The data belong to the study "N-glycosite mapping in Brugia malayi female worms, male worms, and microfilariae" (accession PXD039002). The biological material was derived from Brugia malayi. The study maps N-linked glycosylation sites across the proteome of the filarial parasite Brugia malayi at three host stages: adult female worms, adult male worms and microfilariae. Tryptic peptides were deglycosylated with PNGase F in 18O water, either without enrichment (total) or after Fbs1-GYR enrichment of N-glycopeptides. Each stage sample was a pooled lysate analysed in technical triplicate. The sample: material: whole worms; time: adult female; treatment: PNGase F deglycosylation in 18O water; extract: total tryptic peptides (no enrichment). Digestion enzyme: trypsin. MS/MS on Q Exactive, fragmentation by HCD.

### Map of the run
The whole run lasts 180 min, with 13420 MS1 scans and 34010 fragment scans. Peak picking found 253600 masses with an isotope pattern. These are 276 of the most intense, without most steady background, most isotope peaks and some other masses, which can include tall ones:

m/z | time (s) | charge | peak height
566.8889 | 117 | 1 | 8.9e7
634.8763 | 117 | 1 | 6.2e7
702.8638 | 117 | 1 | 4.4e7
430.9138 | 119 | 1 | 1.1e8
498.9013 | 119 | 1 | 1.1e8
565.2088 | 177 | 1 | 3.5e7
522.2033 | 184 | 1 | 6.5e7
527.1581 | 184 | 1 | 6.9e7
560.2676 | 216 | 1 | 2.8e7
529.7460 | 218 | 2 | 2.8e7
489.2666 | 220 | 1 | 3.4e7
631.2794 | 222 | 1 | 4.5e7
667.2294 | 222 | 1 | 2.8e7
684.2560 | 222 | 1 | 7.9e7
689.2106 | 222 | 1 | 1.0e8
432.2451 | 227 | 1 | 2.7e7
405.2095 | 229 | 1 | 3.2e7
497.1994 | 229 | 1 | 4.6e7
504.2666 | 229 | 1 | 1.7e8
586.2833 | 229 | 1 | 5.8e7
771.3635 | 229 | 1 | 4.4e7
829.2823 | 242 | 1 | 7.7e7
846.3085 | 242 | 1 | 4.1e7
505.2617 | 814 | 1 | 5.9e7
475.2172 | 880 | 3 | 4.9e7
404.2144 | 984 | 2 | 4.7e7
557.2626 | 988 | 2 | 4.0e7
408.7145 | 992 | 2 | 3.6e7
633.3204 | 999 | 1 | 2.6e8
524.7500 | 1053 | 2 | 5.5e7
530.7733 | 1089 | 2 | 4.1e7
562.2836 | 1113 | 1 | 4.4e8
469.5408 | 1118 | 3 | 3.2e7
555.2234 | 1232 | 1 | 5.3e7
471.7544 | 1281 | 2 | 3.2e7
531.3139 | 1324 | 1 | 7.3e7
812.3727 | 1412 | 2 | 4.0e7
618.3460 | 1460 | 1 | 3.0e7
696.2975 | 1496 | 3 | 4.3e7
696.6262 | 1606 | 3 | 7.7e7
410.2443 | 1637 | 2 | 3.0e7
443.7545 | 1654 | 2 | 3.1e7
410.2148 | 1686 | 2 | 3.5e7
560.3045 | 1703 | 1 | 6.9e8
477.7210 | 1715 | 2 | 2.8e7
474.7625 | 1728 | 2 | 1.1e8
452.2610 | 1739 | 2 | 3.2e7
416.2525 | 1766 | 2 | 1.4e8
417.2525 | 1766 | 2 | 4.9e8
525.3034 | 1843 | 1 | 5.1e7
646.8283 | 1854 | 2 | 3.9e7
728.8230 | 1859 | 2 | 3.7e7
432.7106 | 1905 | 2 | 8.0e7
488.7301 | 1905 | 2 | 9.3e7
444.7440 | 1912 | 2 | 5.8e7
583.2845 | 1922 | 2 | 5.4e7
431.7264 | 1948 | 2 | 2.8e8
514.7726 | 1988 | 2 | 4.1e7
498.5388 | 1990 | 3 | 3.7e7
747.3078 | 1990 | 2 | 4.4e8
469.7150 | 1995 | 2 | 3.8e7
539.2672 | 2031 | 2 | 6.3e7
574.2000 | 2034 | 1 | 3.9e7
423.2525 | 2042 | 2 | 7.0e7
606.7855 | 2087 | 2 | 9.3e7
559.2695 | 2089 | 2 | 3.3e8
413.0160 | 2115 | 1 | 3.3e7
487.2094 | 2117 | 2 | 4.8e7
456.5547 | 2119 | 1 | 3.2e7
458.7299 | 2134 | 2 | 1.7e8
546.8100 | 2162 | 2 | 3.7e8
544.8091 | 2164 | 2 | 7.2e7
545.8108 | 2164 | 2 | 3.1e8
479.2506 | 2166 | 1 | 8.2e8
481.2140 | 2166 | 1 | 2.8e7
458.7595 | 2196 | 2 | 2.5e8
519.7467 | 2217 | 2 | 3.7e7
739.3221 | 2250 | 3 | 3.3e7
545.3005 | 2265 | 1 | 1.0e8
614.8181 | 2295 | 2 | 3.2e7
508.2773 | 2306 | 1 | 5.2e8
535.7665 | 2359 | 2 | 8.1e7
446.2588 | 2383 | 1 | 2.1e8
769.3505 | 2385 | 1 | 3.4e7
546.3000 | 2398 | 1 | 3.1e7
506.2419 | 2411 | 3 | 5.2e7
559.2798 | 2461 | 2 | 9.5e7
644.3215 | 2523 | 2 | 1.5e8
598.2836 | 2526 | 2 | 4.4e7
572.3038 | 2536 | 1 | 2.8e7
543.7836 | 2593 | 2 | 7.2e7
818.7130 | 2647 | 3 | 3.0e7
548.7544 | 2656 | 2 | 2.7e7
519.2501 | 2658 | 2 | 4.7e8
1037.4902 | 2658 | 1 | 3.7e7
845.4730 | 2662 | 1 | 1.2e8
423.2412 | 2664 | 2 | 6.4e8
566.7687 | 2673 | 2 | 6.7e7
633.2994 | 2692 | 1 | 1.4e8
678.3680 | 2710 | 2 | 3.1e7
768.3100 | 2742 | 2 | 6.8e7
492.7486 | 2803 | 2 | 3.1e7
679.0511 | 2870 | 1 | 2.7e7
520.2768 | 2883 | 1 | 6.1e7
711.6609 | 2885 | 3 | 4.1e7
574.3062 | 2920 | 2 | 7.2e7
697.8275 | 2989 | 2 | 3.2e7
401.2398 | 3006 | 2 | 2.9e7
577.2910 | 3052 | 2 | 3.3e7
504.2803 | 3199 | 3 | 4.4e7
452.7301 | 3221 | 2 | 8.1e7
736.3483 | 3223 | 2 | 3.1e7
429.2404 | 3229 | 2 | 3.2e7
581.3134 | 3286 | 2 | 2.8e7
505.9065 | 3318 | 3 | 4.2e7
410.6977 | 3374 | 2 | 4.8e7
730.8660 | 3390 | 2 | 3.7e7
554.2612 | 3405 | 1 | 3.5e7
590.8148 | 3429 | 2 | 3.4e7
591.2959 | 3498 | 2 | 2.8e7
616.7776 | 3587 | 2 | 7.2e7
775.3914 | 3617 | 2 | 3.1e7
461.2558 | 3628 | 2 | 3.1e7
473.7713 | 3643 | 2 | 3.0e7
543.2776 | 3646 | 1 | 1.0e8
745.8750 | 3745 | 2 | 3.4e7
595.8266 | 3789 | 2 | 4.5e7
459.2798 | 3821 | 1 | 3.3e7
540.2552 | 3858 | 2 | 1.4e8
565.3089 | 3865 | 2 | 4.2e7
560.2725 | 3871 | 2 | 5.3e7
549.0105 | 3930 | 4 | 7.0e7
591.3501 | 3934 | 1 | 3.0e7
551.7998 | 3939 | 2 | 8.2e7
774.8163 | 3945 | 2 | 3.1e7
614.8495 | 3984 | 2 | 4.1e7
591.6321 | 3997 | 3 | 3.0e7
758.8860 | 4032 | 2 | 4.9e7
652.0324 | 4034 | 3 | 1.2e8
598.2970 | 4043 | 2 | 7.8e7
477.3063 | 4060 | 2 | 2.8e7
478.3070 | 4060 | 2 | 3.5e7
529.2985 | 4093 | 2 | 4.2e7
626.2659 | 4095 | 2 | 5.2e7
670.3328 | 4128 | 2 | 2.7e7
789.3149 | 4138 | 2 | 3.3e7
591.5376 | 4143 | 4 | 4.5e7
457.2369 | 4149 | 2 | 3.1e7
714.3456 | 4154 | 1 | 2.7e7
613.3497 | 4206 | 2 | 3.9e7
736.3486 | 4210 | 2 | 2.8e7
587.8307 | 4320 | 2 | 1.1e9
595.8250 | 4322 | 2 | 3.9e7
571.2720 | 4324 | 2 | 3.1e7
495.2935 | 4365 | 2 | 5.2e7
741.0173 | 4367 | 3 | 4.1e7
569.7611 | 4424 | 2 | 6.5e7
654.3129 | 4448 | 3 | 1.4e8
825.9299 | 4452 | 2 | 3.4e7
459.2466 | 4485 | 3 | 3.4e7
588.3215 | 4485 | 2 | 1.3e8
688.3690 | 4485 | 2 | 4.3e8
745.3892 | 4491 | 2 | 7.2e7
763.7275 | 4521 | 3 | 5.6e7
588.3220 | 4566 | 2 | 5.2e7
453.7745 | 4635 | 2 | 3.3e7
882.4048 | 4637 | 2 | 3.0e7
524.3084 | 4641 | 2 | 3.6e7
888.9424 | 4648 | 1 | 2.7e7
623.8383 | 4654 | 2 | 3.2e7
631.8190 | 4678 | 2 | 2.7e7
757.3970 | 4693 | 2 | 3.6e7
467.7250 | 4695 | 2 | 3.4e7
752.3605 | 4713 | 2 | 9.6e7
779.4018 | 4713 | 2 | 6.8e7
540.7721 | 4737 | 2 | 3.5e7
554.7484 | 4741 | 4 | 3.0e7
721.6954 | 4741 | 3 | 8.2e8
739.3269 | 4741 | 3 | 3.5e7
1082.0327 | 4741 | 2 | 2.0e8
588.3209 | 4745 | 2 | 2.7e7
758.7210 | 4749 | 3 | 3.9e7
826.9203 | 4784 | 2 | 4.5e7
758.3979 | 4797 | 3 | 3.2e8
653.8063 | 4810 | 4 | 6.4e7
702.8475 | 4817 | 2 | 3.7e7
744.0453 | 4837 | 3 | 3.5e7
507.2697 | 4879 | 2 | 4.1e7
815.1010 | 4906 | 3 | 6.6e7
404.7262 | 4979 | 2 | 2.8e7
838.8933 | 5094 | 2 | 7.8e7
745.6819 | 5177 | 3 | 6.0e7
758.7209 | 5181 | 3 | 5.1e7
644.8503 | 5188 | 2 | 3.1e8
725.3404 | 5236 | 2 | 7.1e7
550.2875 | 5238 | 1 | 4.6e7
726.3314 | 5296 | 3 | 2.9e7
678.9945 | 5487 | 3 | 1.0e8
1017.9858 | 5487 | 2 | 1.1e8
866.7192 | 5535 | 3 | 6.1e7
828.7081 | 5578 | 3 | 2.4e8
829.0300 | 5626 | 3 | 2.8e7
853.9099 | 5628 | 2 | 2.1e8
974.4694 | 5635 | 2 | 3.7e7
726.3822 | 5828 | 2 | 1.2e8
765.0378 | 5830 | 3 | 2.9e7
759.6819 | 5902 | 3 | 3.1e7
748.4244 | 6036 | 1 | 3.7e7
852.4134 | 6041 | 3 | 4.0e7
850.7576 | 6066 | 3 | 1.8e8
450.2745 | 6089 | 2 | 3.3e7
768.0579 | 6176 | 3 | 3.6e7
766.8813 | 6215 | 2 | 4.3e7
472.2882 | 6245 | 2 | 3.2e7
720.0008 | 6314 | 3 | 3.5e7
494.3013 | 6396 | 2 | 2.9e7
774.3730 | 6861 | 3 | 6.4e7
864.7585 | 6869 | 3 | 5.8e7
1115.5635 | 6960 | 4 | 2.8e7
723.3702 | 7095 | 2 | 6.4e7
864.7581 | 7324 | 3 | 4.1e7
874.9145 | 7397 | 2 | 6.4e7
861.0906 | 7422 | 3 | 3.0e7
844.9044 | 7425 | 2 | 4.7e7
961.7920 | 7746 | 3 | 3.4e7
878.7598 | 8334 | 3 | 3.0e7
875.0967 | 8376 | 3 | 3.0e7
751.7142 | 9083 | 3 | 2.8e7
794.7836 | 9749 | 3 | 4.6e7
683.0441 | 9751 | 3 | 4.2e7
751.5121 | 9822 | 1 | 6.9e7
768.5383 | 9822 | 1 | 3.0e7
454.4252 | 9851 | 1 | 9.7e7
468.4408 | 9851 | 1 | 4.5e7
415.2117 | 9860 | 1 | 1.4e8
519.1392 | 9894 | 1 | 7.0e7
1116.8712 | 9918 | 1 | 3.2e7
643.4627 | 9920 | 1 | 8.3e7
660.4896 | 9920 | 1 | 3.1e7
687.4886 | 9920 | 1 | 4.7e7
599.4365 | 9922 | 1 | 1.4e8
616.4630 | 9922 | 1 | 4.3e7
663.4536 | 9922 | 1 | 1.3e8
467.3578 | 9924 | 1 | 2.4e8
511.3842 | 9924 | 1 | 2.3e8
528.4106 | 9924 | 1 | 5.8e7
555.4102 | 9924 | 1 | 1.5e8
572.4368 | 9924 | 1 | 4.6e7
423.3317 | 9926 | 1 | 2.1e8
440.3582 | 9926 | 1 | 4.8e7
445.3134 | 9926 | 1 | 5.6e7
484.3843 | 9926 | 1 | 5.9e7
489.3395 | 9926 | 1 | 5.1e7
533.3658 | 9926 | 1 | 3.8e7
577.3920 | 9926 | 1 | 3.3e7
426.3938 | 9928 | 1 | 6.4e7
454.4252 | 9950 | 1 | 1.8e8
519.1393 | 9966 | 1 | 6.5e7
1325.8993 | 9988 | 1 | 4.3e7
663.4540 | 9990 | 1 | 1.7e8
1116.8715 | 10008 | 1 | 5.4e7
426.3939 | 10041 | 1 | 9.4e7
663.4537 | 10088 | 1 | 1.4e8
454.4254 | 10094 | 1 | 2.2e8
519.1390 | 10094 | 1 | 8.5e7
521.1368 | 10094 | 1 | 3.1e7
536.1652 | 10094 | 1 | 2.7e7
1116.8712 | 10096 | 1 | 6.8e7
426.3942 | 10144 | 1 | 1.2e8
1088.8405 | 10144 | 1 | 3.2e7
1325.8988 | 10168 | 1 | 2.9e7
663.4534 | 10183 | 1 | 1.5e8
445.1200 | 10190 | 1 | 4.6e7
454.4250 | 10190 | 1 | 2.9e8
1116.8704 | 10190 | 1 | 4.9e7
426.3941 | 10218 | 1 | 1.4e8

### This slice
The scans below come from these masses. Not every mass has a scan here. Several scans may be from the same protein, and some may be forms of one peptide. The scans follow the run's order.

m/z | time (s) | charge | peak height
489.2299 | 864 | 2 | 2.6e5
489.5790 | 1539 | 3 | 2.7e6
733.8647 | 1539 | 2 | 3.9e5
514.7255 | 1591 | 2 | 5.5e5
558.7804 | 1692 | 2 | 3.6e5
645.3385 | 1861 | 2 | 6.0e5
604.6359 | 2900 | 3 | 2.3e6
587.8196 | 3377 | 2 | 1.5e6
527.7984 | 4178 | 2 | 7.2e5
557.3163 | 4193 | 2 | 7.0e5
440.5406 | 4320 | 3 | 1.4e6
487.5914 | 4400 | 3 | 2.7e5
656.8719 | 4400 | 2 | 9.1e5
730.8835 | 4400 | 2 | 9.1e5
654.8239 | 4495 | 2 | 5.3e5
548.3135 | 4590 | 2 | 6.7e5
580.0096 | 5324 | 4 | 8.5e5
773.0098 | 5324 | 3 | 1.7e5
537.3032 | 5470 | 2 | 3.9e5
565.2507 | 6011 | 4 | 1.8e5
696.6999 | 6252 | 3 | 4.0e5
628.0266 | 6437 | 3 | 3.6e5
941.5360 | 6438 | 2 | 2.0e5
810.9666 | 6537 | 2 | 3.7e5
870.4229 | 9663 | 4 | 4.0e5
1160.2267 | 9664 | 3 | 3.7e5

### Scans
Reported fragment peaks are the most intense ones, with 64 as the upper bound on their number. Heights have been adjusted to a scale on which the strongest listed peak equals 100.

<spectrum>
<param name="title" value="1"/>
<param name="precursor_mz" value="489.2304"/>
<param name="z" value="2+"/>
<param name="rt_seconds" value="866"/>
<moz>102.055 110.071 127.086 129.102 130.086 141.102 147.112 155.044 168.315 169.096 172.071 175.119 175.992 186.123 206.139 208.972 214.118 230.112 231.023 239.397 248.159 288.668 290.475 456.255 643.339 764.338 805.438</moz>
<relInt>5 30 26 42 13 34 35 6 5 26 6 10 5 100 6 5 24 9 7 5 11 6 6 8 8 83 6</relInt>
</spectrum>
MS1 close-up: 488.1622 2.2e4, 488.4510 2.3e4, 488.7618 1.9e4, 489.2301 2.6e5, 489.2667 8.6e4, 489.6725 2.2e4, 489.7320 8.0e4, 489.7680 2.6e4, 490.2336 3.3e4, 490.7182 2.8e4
Interpretation: NVGNEESTK [strong, 90%]
Identified fragments:
a_2 186.123
y_7 764.338
y_1-H2O 129.102
y_1 147.112
b_2 214.118
y_1-NH3 130.086
y_2 248.159
int(GN) 172.071
imm. E 102.055

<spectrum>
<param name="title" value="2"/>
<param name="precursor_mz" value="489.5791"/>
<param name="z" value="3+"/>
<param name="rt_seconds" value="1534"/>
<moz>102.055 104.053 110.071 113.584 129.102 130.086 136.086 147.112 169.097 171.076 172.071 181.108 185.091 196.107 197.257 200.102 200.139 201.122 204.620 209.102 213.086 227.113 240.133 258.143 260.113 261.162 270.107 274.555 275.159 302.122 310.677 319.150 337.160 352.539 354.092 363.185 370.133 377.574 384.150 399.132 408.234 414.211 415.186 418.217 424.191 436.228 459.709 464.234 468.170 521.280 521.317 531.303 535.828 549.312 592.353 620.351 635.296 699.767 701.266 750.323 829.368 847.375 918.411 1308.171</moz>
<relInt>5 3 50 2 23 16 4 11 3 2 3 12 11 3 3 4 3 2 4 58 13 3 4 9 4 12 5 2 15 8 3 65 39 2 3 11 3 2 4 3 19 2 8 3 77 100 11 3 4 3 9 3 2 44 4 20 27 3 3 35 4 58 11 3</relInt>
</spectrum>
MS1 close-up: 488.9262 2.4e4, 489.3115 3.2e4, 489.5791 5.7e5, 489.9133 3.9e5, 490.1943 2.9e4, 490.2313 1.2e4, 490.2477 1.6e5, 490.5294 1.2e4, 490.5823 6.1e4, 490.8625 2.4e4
Interpretation: HAQVIAPDGNTSEK [very strong, 99%]
Identified fragments:
b_4 436.228
y_8^2 424.191
b_3-H2O 319.150
y_8 847.375
b_2 209.102
imm. H 110.071
b_5 549.312
b_3 337.160
y_7 750.323
y_6 635.296
y_1-H2O 129.102
b_6 620.351
a_4 408.234
y_1-NH3 130.086
b_5^2 275.159
int(PD) 213.086
a_2 181.108
y_3 363.185
y_9 918.411
y_9^2 459.709
int(PD-CO) 185.091
y_1 147.112
a_5 521.317
y_2-H2O 258.143
y_8-H2O^2 415.186
int(PDG) 270.107
imm. E 102.055
int(AQ) 200.102
a_6 592.353
y_8-H2O 829.368
int(PDGN) 384.150
y_4 464.234
b_4-H2O 418.217
b_6^2 310.677
b_5-H2O 531.303
int(AP) 169.097
int(GN) 172.071

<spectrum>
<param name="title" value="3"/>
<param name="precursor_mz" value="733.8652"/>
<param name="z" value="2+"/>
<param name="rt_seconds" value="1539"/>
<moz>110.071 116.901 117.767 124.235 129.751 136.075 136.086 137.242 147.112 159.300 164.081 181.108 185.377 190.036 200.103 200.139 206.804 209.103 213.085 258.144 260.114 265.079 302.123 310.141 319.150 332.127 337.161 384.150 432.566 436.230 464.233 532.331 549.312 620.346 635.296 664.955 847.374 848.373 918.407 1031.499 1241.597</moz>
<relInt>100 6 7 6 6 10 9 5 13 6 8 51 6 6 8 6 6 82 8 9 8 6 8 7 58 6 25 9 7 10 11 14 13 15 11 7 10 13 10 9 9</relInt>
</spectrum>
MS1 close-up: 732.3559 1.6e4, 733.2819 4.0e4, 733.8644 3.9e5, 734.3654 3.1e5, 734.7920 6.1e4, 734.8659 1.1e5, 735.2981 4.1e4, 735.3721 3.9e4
Same neutral mass as scan 2, in a different charge state and at about the same time. Shared peaks include that scan's b_4, b_5, b_6, y_1, y_4, y_6, y_8 and y_9.
Interpretation: HAQVIAPDGNTSEK [very strong, 99%]
Identified fragments:
imm. H 110.071
b_2 209.103
b_3-H2O 319.150
a_2 181.108
b_3 337.161
b_6 620.346
b_5 549.312
y_1 147.112
y_4 464.233
y_6 635.296
y_9 918.407
y_8 847.374
b_4 436.230
y_2-H2O 258.144
y_12-NH3 1241.597
int(PDGN) 384.150
y_10 1031.499
int(AQ) 200.103
int(PD) 213.085

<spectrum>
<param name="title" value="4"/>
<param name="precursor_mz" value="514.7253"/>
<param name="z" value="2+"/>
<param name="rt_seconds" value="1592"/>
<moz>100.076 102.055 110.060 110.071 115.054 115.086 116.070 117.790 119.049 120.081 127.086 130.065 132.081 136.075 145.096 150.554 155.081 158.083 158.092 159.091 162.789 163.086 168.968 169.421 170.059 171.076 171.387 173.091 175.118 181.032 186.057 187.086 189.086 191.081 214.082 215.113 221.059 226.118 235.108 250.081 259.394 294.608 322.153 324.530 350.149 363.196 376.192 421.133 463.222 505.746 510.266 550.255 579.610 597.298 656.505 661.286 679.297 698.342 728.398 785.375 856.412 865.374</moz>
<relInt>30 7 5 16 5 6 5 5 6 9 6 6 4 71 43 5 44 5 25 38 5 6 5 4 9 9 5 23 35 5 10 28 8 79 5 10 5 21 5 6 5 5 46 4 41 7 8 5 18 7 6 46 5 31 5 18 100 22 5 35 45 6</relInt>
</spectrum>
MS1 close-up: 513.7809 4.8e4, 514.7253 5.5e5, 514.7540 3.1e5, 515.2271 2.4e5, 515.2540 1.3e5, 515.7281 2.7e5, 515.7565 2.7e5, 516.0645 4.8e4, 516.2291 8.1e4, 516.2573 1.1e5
Interpretation: YWESSGSGR [very strong, 99%]
Identified fragments:
y_7 679.297
imm. Y 136.075
y_6 550.255
a_2 322.153
b_2 350.149
imm. W 159.091
y_1 175.118
y_1-NH3 158.092
y_7-H2O 661.286
y_5 463.222
y_2-NH3 215.113
y_4 376.192
imm. E 102.055
y_8 865.374

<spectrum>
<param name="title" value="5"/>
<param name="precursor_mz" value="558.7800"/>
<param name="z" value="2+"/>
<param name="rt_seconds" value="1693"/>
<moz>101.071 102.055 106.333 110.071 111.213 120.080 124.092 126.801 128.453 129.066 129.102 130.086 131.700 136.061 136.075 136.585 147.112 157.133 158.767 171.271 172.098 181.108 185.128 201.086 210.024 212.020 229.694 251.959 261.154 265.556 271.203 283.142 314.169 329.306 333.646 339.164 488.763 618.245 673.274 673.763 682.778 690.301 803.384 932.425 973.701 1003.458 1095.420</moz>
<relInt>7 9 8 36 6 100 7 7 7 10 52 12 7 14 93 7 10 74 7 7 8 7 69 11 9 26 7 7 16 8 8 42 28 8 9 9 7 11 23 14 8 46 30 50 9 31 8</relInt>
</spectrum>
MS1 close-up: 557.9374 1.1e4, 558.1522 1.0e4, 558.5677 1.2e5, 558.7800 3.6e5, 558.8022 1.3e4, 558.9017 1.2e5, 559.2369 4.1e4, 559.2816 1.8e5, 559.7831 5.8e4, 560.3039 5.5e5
Interpretation: IAEINGEENK [very strong, 99%]
Identified fragments:
a_2 157.133
b_2 185.128
y_1-H2O 129.102
y_8 932.425
y_6 690.301
y_9 1003.458
y_7 803.384
b_3 314.169
y_6-NH3 673.274
y_2 261.154
y_1-NH3 130.086
y_1 147.112
imm. E 102.055

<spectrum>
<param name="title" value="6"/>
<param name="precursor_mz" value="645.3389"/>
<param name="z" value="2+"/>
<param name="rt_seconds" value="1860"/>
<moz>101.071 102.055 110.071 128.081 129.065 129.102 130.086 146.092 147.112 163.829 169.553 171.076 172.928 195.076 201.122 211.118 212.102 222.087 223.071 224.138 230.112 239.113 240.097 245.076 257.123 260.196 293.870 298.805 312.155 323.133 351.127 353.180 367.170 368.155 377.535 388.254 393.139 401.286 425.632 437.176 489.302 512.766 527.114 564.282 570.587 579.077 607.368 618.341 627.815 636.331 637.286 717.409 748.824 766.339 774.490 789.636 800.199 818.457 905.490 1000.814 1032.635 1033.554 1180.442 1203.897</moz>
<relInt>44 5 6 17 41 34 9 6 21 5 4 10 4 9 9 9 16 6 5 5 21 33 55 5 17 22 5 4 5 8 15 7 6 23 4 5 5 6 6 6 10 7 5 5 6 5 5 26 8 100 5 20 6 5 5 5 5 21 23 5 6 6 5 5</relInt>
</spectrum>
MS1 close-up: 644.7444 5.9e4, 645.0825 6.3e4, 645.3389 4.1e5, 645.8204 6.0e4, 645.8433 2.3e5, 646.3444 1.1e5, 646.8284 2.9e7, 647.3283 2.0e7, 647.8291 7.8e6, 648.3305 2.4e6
Interpretation: QQQSTVETQLK [very strong, 99%]
Identified fragments:
p-H2O^2 636.331
b_2-NH3 240.097
a_1 101.071
y_1-H2O 129.102
b_2-H2O 239.113
y_5 618.341
b_3-NH3 368.155
y_8 905.490
y_2 260.196
y_1 147.112
int(TQ) 230.112
y_7 818.457
y_6 717.409
b_2 257.123
int(TQ-H2O) 212.102
y_4 489.302
y_1-NH3 130.086
int(TV) 201.122
y_9 1033.554
b_3-H2O 367.170
imm. E 102.055
y_3 388.254

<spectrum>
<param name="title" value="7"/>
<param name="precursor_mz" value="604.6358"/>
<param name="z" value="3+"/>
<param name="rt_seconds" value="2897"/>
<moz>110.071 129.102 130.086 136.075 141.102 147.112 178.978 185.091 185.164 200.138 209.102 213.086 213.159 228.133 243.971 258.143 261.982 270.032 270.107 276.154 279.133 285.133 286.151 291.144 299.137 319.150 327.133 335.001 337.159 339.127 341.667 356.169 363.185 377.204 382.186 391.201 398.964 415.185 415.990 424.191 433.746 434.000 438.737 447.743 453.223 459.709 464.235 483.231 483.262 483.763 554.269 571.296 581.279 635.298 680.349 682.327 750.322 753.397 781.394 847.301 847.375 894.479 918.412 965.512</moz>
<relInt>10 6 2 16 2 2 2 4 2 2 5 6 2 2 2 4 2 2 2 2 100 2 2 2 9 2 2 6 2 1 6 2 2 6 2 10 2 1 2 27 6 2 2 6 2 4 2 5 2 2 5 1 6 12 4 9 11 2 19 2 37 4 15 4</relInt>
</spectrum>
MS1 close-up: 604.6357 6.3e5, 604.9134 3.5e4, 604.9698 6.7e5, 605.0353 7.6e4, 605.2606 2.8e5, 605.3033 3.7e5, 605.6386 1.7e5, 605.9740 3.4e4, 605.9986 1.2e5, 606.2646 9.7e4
Relative to scan 3, this peptide measures about 345.17 Da heavier. Recurring here: scan 3's y_1, y_4, y_6, y_8 and y_9. Moved by the same mass: scan 3's b_2 to 554.269 (b_5 here), b_3 to 682.327 (b_6 here), b_4 to 781.394 (b_7 here), b_5 to 894.479 (b_8 here), b_6 to 965.512 (b_9 here).
Interpretation: TPFHAQVIAPDGNTSEK [very strong, 99%]
Identified fragments:
y_8 847.375
y_8^2 424.191
b_7 781.394
y_9 918.412
y_6 635.298
y_7 750.322
imm. H 110.071
b_7^2 391.201
b_6 682.327
y_1-H2O 129.102
b_8^2 447.743
int(PD) 213.086
b_6^2 341.667
int(PFHAQ) 581.279
b_5 554.269
int(HA) 209.102
b_4 483.231
b_9 965.512
y_2-H2O 258.143
b_8 894.479
int(PFHAQV) 680.349
y_9^2 459.709
int(PD-CO) 185.091
y_1 147.112
int(FH) 285.133
y_2 276.154
int(VI) 213.159
y_3 363.185
int(PFH) 382.186
int(HAQ) 337.159
int(FHA) 356.169
y_4 464.235
int(PFHA) 453.223
int(QV-CO) 200.138
int(PDG) 270.107
b_9^2 483.262
a_7 753.397
int(VI-CO) 185.164
y_1-NH3 130.086
b_8-H2O^2 438.737
int(QV) 228.133
y_8-H2O^2 415.185

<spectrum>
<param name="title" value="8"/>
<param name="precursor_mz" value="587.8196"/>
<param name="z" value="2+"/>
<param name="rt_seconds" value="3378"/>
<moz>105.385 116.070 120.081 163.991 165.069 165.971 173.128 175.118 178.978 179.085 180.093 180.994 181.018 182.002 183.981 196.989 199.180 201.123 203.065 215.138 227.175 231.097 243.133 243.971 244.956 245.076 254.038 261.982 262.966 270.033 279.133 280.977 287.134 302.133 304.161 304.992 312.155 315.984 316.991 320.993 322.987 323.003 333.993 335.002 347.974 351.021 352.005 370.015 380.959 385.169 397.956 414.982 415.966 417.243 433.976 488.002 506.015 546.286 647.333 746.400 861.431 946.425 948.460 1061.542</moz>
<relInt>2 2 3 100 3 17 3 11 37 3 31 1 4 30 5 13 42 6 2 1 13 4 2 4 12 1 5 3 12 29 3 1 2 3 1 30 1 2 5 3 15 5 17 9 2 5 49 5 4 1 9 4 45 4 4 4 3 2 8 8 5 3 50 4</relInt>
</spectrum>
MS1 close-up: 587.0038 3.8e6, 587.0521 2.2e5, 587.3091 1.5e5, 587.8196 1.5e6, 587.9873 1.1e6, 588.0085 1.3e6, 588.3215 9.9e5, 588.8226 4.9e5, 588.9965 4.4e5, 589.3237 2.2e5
Interpretation: IISDVTEIER [very strong, 99%]
Identified fragments:
y_8 948.460
a_2 199.180
b_2 227.175
y_1 175.118
y_6 746.400
y_5 647.333
y_7 861.431
y_3 417.243
y_9 1061.542
int(SDV) 302.133
y_4 546.286
y_2-NH3 287.134
y_2 304.161

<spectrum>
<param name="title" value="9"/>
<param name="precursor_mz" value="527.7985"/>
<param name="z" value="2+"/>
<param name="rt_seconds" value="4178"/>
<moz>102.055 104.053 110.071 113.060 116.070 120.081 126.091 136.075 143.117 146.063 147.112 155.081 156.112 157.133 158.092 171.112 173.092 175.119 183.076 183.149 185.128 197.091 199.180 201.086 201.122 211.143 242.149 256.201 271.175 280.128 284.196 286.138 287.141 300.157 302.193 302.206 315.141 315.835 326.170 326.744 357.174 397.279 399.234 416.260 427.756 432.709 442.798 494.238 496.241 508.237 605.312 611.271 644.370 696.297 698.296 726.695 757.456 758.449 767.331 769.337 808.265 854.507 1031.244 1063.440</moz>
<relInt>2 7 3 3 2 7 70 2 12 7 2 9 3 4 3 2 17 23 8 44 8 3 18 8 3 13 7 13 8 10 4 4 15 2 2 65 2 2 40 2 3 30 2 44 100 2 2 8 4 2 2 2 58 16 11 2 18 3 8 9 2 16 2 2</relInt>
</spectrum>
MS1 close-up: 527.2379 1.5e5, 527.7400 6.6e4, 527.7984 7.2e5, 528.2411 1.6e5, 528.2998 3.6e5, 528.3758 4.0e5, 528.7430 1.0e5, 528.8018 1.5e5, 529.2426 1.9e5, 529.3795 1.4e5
Interpretation: EAPLDLGAIR [very strong, 99%]
Identified fragments:
y_8^2 427.756
y_6 644.370
y_4 416.260
int(PLD) 326.170
y_1 175.119
y_7 757.456
a_2 173.092
y_8 854.507
b_3-H2O 280.128
y_2-NH3 271.175
b_2-H2O 183.076
b_2 201.086
int(LGA) 242.149
int(DLG) 286.138
y_1-NH3 158.092
int(DLGA) 357.174
y_4-NH3 399.234
a_1 102.055
b_5-H2O 508.237

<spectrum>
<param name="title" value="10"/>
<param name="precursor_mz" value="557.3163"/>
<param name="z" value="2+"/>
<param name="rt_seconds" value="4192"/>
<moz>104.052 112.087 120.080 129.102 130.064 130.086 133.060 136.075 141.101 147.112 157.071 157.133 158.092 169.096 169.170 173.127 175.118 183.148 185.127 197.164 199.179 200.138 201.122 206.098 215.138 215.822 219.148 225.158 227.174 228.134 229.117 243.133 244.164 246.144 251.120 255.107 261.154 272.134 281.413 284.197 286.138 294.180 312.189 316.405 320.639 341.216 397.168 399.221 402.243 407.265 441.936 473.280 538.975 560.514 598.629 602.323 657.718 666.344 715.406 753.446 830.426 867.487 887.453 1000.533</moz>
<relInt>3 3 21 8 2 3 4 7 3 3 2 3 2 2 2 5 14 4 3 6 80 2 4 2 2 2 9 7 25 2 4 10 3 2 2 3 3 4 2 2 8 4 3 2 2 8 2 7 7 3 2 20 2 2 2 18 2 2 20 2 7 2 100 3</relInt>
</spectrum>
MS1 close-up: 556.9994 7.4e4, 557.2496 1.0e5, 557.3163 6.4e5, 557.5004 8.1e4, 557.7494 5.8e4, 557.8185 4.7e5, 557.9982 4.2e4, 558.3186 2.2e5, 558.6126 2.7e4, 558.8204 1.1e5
Interpretation: LIGDLEALNR [very strong, 99%]
Identified fragments:
y_8 887.453
a_2 199.179
b_2 227.174
y_6 715.406
y_4 473.280
y_5 602.323
y_1 175.118
int(LE) 243.133
int(IGD) 286.138
y_7 830.426
b_4 399.221
y_3 402.243
y_2-NH3 272.134
int(DL) 229.117
int(DL-CO) 201.122
int(AL) 185.127
int(AL-CO) 157.133
imm. R-NH3 112.087
y_9 1000.533
int(LN) 228.134
y_1-NH3 158.092
int(LN-CO) 200.138
int(LE-CO) 215.138
b_3 284.197

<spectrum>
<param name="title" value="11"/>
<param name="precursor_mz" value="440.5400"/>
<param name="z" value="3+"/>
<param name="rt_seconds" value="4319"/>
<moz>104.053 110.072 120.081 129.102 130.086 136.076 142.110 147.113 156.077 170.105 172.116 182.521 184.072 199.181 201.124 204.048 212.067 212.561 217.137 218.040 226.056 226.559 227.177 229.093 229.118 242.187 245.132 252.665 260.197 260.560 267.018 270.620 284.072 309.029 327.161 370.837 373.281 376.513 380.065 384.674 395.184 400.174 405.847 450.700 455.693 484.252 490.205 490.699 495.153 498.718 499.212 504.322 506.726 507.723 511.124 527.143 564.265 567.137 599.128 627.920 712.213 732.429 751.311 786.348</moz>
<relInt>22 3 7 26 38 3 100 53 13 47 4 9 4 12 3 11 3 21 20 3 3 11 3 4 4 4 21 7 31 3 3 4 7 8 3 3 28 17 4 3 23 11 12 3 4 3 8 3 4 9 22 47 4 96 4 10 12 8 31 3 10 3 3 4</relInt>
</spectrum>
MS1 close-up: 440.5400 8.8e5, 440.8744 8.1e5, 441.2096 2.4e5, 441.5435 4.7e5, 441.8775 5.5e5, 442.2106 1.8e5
Interpretation: unassigned

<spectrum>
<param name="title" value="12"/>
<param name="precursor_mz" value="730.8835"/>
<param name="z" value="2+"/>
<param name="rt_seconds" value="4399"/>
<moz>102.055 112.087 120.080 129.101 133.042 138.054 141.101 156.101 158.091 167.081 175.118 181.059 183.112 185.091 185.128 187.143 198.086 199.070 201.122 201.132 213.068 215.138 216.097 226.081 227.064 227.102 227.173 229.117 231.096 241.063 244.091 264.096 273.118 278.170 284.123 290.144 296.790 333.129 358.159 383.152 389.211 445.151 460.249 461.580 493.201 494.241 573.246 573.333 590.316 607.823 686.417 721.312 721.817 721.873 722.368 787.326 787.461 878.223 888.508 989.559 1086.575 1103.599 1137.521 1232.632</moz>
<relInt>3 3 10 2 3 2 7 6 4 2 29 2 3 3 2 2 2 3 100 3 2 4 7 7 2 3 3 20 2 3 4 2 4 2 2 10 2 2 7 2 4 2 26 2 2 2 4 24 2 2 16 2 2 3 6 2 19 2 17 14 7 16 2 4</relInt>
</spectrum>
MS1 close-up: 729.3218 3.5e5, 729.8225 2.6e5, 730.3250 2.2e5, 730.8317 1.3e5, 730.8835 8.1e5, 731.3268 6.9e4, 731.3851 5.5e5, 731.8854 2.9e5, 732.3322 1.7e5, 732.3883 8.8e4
Interpretation: DIENTTTLIAVDR [very strong, 99%]
Identified fragments:
a_2 201.122
y_1 175.118
y_4 460.249
y_5 573.333
b_2 229.117
y_7 787.461
y_8 888.508
y_6 686.417
y_10 1103.599
y_9 989.559
y_2 290.144
int(NT) 216.097
b_3 358.159
y_10-NH3 1086.575
int(EN-H2O) 226.081
p-NH3^2 722.368
y_2-NH3 273.118
y_1-NH3 158.091
int(TL) 215.138
int(EN) 244.091
b_5 573.246
y_11 1232.632
y_3 389.211
p-H2O^2 721.873
imm. R-NH3 112.087
imm. E 102.055
int(LI) 227.173
int(TL-CO) 187.143
int(NT-H2O) 198.086
int(IA) 185.128
y_11-H2O^2 607.823

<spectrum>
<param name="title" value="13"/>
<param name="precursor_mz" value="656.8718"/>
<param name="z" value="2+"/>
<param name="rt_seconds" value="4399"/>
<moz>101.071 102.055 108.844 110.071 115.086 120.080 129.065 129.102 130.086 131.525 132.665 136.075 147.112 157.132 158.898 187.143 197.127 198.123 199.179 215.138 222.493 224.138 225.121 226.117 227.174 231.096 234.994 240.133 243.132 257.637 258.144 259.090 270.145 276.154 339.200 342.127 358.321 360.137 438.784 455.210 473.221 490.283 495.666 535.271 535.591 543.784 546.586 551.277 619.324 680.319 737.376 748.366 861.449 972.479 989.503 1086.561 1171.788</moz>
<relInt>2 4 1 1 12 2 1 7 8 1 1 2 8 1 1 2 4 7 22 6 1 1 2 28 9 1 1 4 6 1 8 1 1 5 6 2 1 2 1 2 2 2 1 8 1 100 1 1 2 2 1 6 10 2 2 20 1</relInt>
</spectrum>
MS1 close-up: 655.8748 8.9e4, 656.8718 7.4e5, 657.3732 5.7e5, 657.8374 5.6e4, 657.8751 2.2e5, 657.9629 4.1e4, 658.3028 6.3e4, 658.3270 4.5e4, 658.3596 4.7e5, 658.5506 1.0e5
Interpretation: LIPQLEETIEK [very strong, 99%]
Identified fragments:
y_9^2 543.784
int(PQ) 226.117
a_2 199.179
y_9 1086.561
y_7 861.449
b_2 227.174
y_1 147.112
y_1-NH3 130.086
y_2-H2O 258.144
y_9-NH3^2 535.271
y_1-H2O 129.102
int(PQ-CO) 198.123
int(LE) 243.132
y_6 748.366
int(IPQ) 339.200
int(TI) 215.138
y_2 276.154
imm. E 102.055
int(TI-H2O) 197.127
y_4 490.283
int(TI-CO) 187.143
imm. Q 101.071
y_8-NH3 972.479
y_8 989.503
int(EET-H2O) 342.127
y_5 619.324
int(LE-H2O) 225.121
int(EET) 360.137
int(LEET) 473.221
int(ET) 231.096
int(EE) 259.090

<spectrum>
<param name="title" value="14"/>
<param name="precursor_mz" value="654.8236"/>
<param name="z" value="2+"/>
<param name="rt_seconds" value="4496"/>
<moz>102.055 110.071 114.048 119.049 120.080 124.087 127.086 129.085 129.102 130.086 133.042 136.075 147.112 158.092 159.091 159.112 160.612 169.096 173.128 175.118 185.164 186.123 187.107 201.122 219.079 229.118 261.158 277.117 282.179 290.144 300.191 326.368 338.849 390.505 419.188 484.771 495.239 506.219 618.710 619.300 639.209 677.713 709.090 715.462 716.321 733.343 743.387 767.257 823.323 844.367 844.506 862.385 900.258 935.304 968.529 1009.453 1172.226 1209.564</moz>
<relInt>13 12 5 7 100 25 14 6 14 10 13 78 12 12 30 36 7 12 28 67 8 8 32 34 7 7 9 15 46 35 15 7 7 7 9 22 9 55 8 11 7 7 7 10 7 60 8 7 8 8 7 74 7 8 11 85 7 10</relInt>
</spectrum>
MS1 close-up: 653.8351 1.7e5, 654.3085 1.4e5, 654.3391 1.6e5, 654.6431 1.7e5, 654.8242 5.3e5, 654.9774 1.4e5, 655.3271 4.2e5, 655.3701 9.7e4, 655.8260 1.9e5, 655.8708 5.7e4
Interpretation: VSLFENLSEDR [very strong, 99%]
Identified fragments:
imm. F 120.080
y_8 1009.453
y_7 862.385
y_1 175.118
y_6 733.343
y_4 506.219
b_3-H2O 282.179
a_2 159.112
y_2 290.144
int(SL) 201.122
b_2 187.107
int(SL-CO) 173.128
int(FE) 277.117
b_3 300.191
imm. E 102.055
b_2-H2O 169.096
y_1-NH3 158.092
y_5 619.300
y_10 1209.564
y_3 419.188
int(LF) 261.158
y_6-NH3 716.321

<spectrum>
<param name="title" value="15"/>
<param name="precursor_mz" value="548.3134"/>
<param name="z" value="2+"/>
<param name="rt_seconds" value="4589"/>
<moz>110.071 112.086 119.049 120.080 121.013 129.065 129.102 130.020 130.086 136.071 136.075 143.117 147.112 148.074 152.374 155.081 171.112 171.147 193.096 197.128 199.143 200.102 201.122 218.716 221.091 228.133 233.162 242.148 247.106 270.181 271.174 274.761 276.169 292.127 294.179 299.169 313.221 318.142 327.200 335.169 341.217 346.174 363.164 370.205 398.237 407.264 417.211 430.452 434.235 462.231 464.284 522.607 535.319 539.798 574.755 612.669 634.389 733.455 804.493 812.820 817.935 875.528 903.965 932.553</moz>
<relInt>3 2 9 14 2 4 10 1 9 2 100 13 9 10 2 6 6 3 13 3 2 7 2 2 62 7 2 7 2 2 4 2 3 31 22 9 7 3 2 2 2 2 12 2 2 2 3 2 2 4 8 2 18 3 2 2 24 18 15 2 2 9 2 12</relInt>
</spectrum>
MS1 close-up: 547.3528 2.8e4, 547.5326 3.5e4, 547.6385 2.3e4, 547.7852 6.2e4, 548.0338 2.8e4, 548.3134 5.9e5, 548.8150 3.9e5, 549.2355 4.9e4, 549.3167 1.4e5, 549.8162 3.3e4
Interpretation: YGAAVVAGIFK [very strong, 99%]
Identified fragments:
imm. Y 136.075
b_2 221.091
b_3 292.127
y_6 634.389
y_2 294.179
y_5 535.319
y_7 733.455
y_8 804.493
imm. F 120.080
a_2 193.096
int(AV-CO) 143.117
b_4 363.164
y_10 932.553
y_1-H2O 129.102
y_9 875.528
y_1 147.112
y_1-NH3 130.086
int(GAAV) 299.169
y_4 464.284
int(GAA) 200.102
int(VAG) 228.133
int(AAV) 242.148
int(AV) 171.112
int(GA) 129.065
b_5 462.231
y_2-H2O 276.169
p-NH3^2 539.798
int(VV-CO) 171.147
y_3 407.264
int(VVAG) 327.200
int(AAVV) 341.217
int(VV) 199.143
a_4 335.169
a_5 434.235
int(AVV) 270.181

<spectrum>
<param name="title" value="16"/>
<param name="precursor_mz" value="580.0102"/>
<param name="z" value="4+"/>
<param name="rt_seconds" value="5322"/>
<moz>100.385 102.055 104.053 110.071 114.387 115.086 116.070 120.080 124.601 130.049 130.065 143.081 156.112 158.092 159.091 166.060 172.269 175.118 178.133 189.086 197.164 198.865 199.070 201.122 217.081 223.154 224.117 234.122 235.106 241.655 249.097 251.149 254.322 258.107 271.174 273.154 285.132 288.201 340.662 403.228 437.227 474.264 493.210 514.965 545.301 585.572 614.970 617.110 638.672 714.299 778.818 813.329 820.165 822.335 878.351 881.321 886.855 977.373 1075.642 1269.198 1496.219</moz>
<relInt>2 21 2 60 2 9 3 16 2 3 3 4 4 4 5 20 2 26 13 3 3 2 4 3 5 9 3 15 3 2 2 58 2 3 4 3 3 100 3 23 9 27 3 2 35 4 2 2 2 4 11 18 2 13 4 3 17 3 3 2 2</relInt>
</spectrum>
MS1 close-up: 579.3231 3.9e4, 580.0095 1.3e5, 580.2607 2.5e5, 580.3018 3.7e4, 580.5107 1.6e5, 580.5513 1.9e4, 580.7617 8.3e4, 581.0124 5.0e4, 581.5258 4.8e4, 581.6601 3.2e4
Interpretation: LHWEDFDFHEAESEAADIR [very strong, 99%]
Identified fragments:
y_2 288.201
imm. H 110.071
b_2 251.149
y_5 545.301
y_4 474.264
y_1 175.118
y_3 403.228
imm. E 102.055
b_13-H2O^2 813.329
b_14^2 886.855
imm. F 120.080
b_13^2 822.335
b_12^2 778.818
int(AA-CO) 115.086
a_2 223.154
b_3 437.227
int(ES) 217.081
imm. W 159.091
b_11^2 714.299
int(AA) 143.081
int(ES-H2O) 199.070
y_2-NH3 271.174
y_1-NH3 158.092
int(FH) 285.132
y_5^2 273.154
int(ES-CO) 189.086
int(AAD) 258.107

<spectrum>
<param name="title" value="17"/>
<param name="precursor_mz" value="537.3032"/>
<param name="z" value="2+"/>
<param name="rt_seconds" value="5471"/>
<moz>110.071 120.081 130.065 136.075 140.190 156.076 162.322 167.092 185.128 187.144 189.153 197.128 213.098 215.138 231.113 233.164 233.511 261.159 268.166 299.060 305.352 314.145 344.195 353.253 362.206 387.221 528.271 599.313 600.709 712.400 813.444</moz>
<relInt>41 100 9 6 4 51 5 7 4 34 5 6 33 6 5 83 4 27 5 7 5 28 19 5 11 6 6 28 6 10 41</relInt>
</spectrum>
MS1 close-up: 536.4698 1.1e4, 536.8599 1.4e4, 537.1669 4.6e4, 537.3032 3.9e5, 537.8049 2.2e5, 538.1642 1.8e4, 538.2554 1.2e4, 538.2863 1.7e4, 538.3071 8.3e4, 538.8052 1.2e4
Interpretation: LFTLATLTGH [very strong, 99%]
Identified fragments:
imm. F 120.081
a_2 233.164
y_1 156.076
y_8 813.444
imm. H 110.071
int(TL-CO) 187.144
y_2 213.098
y_3 314.145
y_6 599.313
b_2 261.159
b_3-H2O 344.195
b_3 362.206
y_7 712.400
y_5 528.271
int(TL) 215.138
int(TL-H2O) 197.128
int(TLAT) 387.221
int(LA) 185.128

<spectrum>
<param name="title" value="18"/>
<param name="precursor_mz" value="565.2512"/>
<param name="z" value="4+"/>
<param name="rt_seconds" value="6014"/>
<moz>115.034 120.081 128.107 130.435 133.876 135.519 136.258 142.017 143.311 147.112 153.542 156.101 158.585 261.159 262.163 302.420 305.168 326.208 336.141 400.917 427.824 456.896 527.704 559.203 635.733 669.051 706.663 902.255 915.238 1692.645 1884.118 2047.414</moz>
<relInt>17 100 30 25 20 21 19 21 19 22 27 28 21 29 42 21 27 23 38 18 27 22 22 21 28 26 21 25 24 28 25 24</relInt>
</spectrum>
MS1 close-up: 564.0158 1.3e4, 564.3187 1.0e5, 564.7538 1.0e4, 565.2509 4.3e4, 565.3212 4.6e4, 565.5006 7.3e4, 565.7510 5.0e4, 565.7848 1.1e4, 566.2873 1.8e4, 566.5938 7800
Interpretation: no confident match

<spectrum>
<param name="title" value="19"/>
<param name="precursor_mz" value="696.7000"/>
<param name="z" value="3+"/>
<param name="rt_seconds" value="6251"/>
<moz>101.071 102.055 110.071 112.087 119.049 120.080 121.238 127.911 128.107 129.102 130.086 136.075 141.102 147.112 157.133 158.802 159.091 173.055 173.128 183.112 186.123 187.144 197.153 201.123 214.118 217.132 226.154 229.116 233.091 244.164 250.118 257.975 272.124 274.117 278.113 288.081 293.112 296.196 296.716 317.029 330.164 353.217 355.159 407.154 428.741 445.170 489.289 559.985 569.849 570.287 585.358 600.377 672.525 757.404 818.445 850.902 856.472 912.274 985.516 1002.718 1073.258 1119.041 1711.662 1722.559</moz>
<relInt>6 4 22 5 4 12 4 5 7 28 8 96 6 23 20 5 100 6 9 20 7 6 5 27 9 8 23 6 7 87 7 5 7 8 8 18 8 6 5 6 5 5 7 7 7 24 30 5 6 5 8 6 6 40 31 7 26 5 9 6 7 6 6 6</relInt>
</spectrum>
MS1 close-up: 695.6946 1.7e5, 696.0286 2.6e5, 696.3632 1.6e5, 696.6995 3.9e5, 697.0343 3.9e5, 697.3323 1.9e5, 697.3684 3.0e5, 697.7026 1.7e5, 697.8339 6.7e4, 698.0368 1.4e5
Interpretation: VTLN(deam)GIGAVNYEVGDDLIPK [moderate, 70%]; alternatively VTLNGIGAVN(deam)YEVGDDLIPK [very weak, 15%]
Identified fragments (best match):
imm. Y 136.075
y_2 244.164
y_7 757.404
y_1-H2O 129.102
b_2 201.123
y_8 856.472
y_2-H2O 226.154
y_1 147.112
b_2-H2O 183.112
int(GDD) 288.081
a_2 173.128
y_9 985.516
y_5 585.358
y_1-NH3 130.086
int(VGD) 272.124
int(NYE) 407.154
y_8^2 428.741
b_3-H2O 296.196
int(TLN(deam)) 330.164
imm. E 102.055

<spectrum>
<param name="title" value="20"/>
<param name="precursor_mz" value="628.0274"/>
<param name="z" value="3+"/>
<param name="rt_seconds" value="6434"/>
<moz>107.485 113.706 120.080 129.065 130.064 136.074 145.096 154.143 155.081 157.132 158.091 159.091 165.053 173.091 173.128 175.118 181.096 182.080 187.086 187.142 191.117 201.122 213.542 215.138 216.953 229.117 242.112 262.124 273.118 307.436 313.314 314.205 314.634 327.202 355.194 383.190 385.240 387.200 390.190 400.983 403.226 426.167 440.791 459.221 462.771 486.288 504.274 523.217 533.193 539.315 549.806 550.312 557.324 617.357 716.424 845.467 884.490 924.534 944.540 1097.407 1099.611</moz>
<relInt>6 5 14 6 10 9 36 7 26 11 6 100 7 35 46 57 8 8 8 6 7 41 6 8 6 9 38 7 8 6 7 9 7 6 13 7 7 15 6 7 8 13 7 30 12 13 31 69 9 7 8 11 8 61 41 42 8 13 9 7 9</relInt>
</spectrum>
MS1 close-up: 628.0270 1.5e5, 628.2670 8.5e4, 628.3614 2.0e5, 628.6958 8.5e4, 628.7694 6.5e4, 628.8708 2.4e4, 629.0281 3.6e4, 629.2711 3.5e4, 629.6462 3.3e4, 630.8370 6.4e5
Interpretation: TASIIAINPGVEVLTLDR [very strong, 99%]
Identified fragments:
y_5 617.357
y_1 175.118
int(SI-CO) 173.128
y_7 845.467
int(SI) 201.122
y_6 716.424
b_3-H2O 242.112
a_2 145.096
b_2 173.091
y_4 504.274
b_2-H2O 155.081
b_5 486.288
b_4-H2O 355.194
y_8 944.540
int(SII) 314.205
int(VE) 229.117
b_6 557.324
y_3 403.226
y_2-NH3 273.118
y_10^2 549.806
int(LT) 215.138
b_6-H2O 539.315
int(PGVE) 383.190
int(ASII) 385.240
y_1-NH3 158.091
int(LT-CO) 187.142

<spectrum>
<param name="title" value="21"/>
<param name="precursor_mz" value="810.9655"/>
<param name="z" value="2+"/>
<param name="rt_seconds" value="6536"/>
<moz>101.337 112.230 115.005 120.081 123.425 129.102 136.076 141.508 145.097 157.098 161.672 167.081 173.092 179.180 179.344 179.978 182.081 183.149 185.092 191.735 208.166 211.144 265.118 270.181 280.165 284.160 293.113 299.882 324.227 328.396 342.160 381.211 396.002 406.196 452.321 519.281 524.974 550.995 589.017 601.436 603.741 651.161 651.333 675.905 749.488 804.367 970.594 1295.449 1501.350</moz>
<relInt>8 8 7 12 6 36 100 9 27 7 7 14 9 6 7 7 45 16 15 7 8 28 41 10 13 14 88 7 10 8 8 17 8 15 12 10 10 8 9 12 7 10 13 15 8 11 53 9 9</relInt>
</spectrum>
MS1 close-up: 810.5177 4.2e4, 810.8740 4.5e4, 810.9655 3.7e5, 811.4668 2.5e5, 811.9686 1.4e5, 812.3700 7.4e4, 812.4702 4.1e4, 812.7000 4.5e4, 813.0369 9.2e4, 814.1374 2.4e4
Interpretation: YEILKPLLPSITAY [moderate, 70%]
Identified fragments:
imm. Y 136.076
b_2 293.113
b_8 970.594
y_1 182.081
a_2 265.118
int(PL) 211.144
int(TA-CO) 145.097
int(PL-CO) 183.149
b_3 406.196
int(PS) 185.092
b_12-H2O^2 675.905
int(PS-H2O) 167.081
y_6 651.333
int(ILKP) 452.321
b_4 519.281
int(PLL) 324.227
int(TA) 173.092
int(PS-CO) 157.098

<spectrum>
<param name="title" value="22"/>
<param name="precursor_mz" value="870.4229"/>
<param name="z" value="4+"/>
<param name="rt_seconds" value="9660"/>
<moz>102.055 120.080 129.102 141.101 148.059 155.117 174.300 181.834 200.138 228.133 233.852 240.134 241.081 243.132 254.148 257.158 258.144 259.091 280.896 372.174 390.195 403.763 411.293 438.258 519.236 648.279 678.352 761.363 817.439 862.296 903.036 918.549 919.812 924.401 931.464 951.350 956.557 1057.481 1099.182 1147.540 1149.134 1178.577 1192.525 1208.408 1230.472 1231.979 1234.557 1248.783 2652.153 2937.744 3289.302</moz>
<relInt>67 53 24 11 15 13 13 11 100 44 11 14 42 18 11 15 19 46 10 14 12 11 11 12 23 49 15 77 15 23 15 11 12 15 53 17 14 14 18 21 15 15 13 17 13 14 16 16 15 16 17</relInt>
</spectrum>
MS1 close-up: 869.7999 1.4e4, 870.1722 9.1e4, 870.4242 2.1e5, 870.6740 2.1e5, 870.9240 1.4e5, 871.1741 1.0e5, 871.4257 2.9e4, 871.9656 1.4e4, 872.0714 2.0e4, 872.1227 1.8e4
Interpretation: NLTDFLIEEANAEEEELLGISSEGIIEEDQK via the M+1 peak [strong, 90%]
Identified fragments:
a_2 200.138
y_6 761.363
imm. E 102.055
y_8 931.464
imm. F 120.080
y_5 648.279
int(EE) 259.091
b_2 228.133
int(EE-H2O) 241.081
y_1-H2O 129.102
y_4 519.236
y_10 1147.540
y_2-NH3 258.144
int(IE) 243.132
y_11 1234.557
y_2-H2O 257.158
b_7 817.439
y_6-H2O^2 372.174
y_3 390.195

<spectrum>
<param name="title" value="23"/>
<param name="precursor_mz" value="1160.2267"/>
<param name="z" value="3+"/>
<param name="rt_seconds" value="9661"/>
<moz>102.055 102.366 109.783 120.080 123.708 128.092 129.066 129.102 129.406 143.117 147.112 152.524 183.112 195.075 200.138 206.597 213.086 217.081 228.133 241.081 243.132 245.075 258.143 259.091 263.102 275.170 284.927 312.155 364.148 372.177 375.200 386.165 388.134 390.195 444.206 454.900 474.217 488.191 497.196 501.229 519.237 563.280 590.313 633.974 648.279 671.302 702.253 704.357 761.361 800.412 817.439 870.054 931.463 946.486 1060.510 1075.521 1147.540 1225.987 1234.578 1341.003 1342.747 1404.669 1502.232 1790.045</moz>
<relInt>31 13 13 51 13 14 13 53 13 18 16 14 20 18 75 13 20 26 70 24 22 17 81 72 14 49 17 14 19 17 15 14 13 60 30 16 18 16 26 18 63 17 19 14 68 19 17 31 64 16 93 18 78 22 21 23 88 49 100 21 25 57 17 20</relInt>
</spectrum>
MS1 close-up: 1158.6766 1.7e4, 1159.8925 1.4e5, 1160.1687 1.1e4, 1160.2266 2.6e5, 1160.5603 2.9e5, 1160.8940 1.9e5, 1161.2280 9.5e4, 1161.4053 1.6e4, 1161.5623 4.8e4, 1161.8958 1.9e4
Interpretation: NLTDFLIEEANAEEEELLGISSEGIIEEDQK via the M+1 peak [very strong, 98%]
Identified fragments:
y_11 1234.578
b_7 817.439
y_10 1147.540
y_2-NH3 258.143
y_8 931.463
a_2 200.138
int(EE) 259.091
b_2 228.133
y_5 648.279
y_6 761.361
y_4 519.237
y_3 390.195
y_13 1404.669
y_1-H2O 129.102
imm. F 120.080
y_2 275.170
b_6 704.357
imm. E 102.055
b_4 444.206
int(TD) 217.081
int(EE-H2O) 241.081
b_9 1075.521
b_8 946.486
int(IE) 243.132
y_9 1060.510
int(TDF) 364.148
y_4-H2O 501.229
int(ED) 245.075
y_6-H2O^2 372.177
y_1 147.112
b_7-NH3 800.412
b_3-NH3 312.155
int(DF) 263.102
int(EANA) 386.165
int(EEE) 388.134

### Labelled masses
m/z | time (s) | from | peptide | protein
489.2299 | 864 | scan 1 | NVGNEESTK | Serrate RNA effector molecule homolog (A0A4E9F7N9)
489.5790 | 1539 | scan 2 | HAQVIAPDGNTSEK | Bm7564 (A0A0H5SEY1)
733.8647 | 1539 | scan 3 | HAQVIAPDGNTSEK | Bm7564 (A0A0H5SEY1)
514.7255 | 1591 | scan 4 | YWESSGSGR | Serrate RNA effector molecule homolog (A0A4E9F7N9)
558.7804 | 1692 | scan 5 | IAEINGEENK | Serrate RNA effector molecule homolog (A0A4E9F7N9)
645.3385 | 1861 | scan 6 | QQQSTVETQLK | Bma-pkg-1
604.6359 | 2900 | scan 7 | TPFHAQVIAPDGNTSEK | Bm7564 (A0A0H5SEY1)
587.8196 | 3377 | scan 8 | IISDVTEIER | Bma-lap-2
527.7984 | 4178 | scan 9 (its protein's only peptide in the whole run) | EAPLDLGAIR | bma-ubh-4 (rests on one peptide)
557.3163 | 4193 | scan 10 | LIGDLEALNR | Bma-pkg-1
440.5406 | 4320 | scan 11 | unknown | -
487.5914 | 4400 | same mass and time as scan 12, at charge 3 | DIENTTTLIAVDR | Bma-lap-2
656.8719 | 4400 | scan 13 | LIPQLEETIEK | Bma-pkg-1
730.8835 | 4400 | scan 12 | DIENTTTLIAVDR | Bma-lap-2
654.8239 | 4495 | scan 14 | VSLFENLSEDR | Bma-pkg-1
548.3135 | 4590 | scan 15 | YGAAVVAGIFK | Bma-lap-2
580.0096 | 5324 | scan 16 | LHWEDFDFHEAESEAADIR | Bma-lap-2
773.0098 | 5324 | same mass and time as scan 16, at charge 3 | LHWEDFDFHEAESEAADIR | Bma-lap-2
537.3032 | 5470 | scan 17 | LFTLATLTGH | Bma-lap-2
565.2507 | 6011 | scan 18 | unknown | -
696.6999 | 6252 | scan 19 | VTLN(deam)GIGAVNYEVGDDLIPK (uncertain) | Bm7564 (A0A0H5SEY1)
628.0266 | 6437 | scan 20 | TASIIAINPGVEVLTLDR | Bma-pkg-1
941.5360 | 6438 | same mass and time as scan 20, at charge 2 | TASIIAINPGVEVLTLDR | Bma-pkg-1
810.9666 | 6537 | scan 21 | YEILKPLLPSITAY (uncertain) | Bma-lap-2, if the peptide is right
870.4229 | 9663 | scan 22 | NLTDFLIEEANAEEEELLGISSEGIIEEDQK via the M+1 peak | Serrate RNA effector molecule homolog (A0A4E9F7N9)
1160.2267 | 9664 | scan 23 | NLTDFLIEEANAEEEELLGISSEGIIEEDQK via the M+1 peak | Serrate RNA effector molecule homolog (A0A4E9F7N9)

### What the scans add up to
- Scans 1, 4, 5, 22 and 23: 4 peptides of Serrate RNA effector molecule homolog (Bm3078, A0A4E9F7N9). These scans cover residues 244-253, 282-290, 452-482 and 739-747 of its 766 residues.
- Scans 2, 3, 7 and 19: 3 peptides of Bm7564 (Bm7564, A0A0H5SEY1). These scans cover residues 35-51 and 89-108 of its 139 residues.
- Scans 6, 10, 13, 14 and 20: 5 peptides of cGMP-dependent protein kinase egl-4 (Bma-pkg-1, A0A1U7F0T0). These scans cover residues 129-139, 146-156, 378-388, 461-478 and 484-493 of its 840 residues.
- Scans 8, 12, 15, 16 and 17: 5 peptides of Cytosol aminopeptidase domain-containing protein (Bma-lap-2, A0A4E9FSX9). These scans cover residues 58-70, 202-211, 278-288, 362-371 and 413-431 of its 510 residues. Scan 21 may belong here too.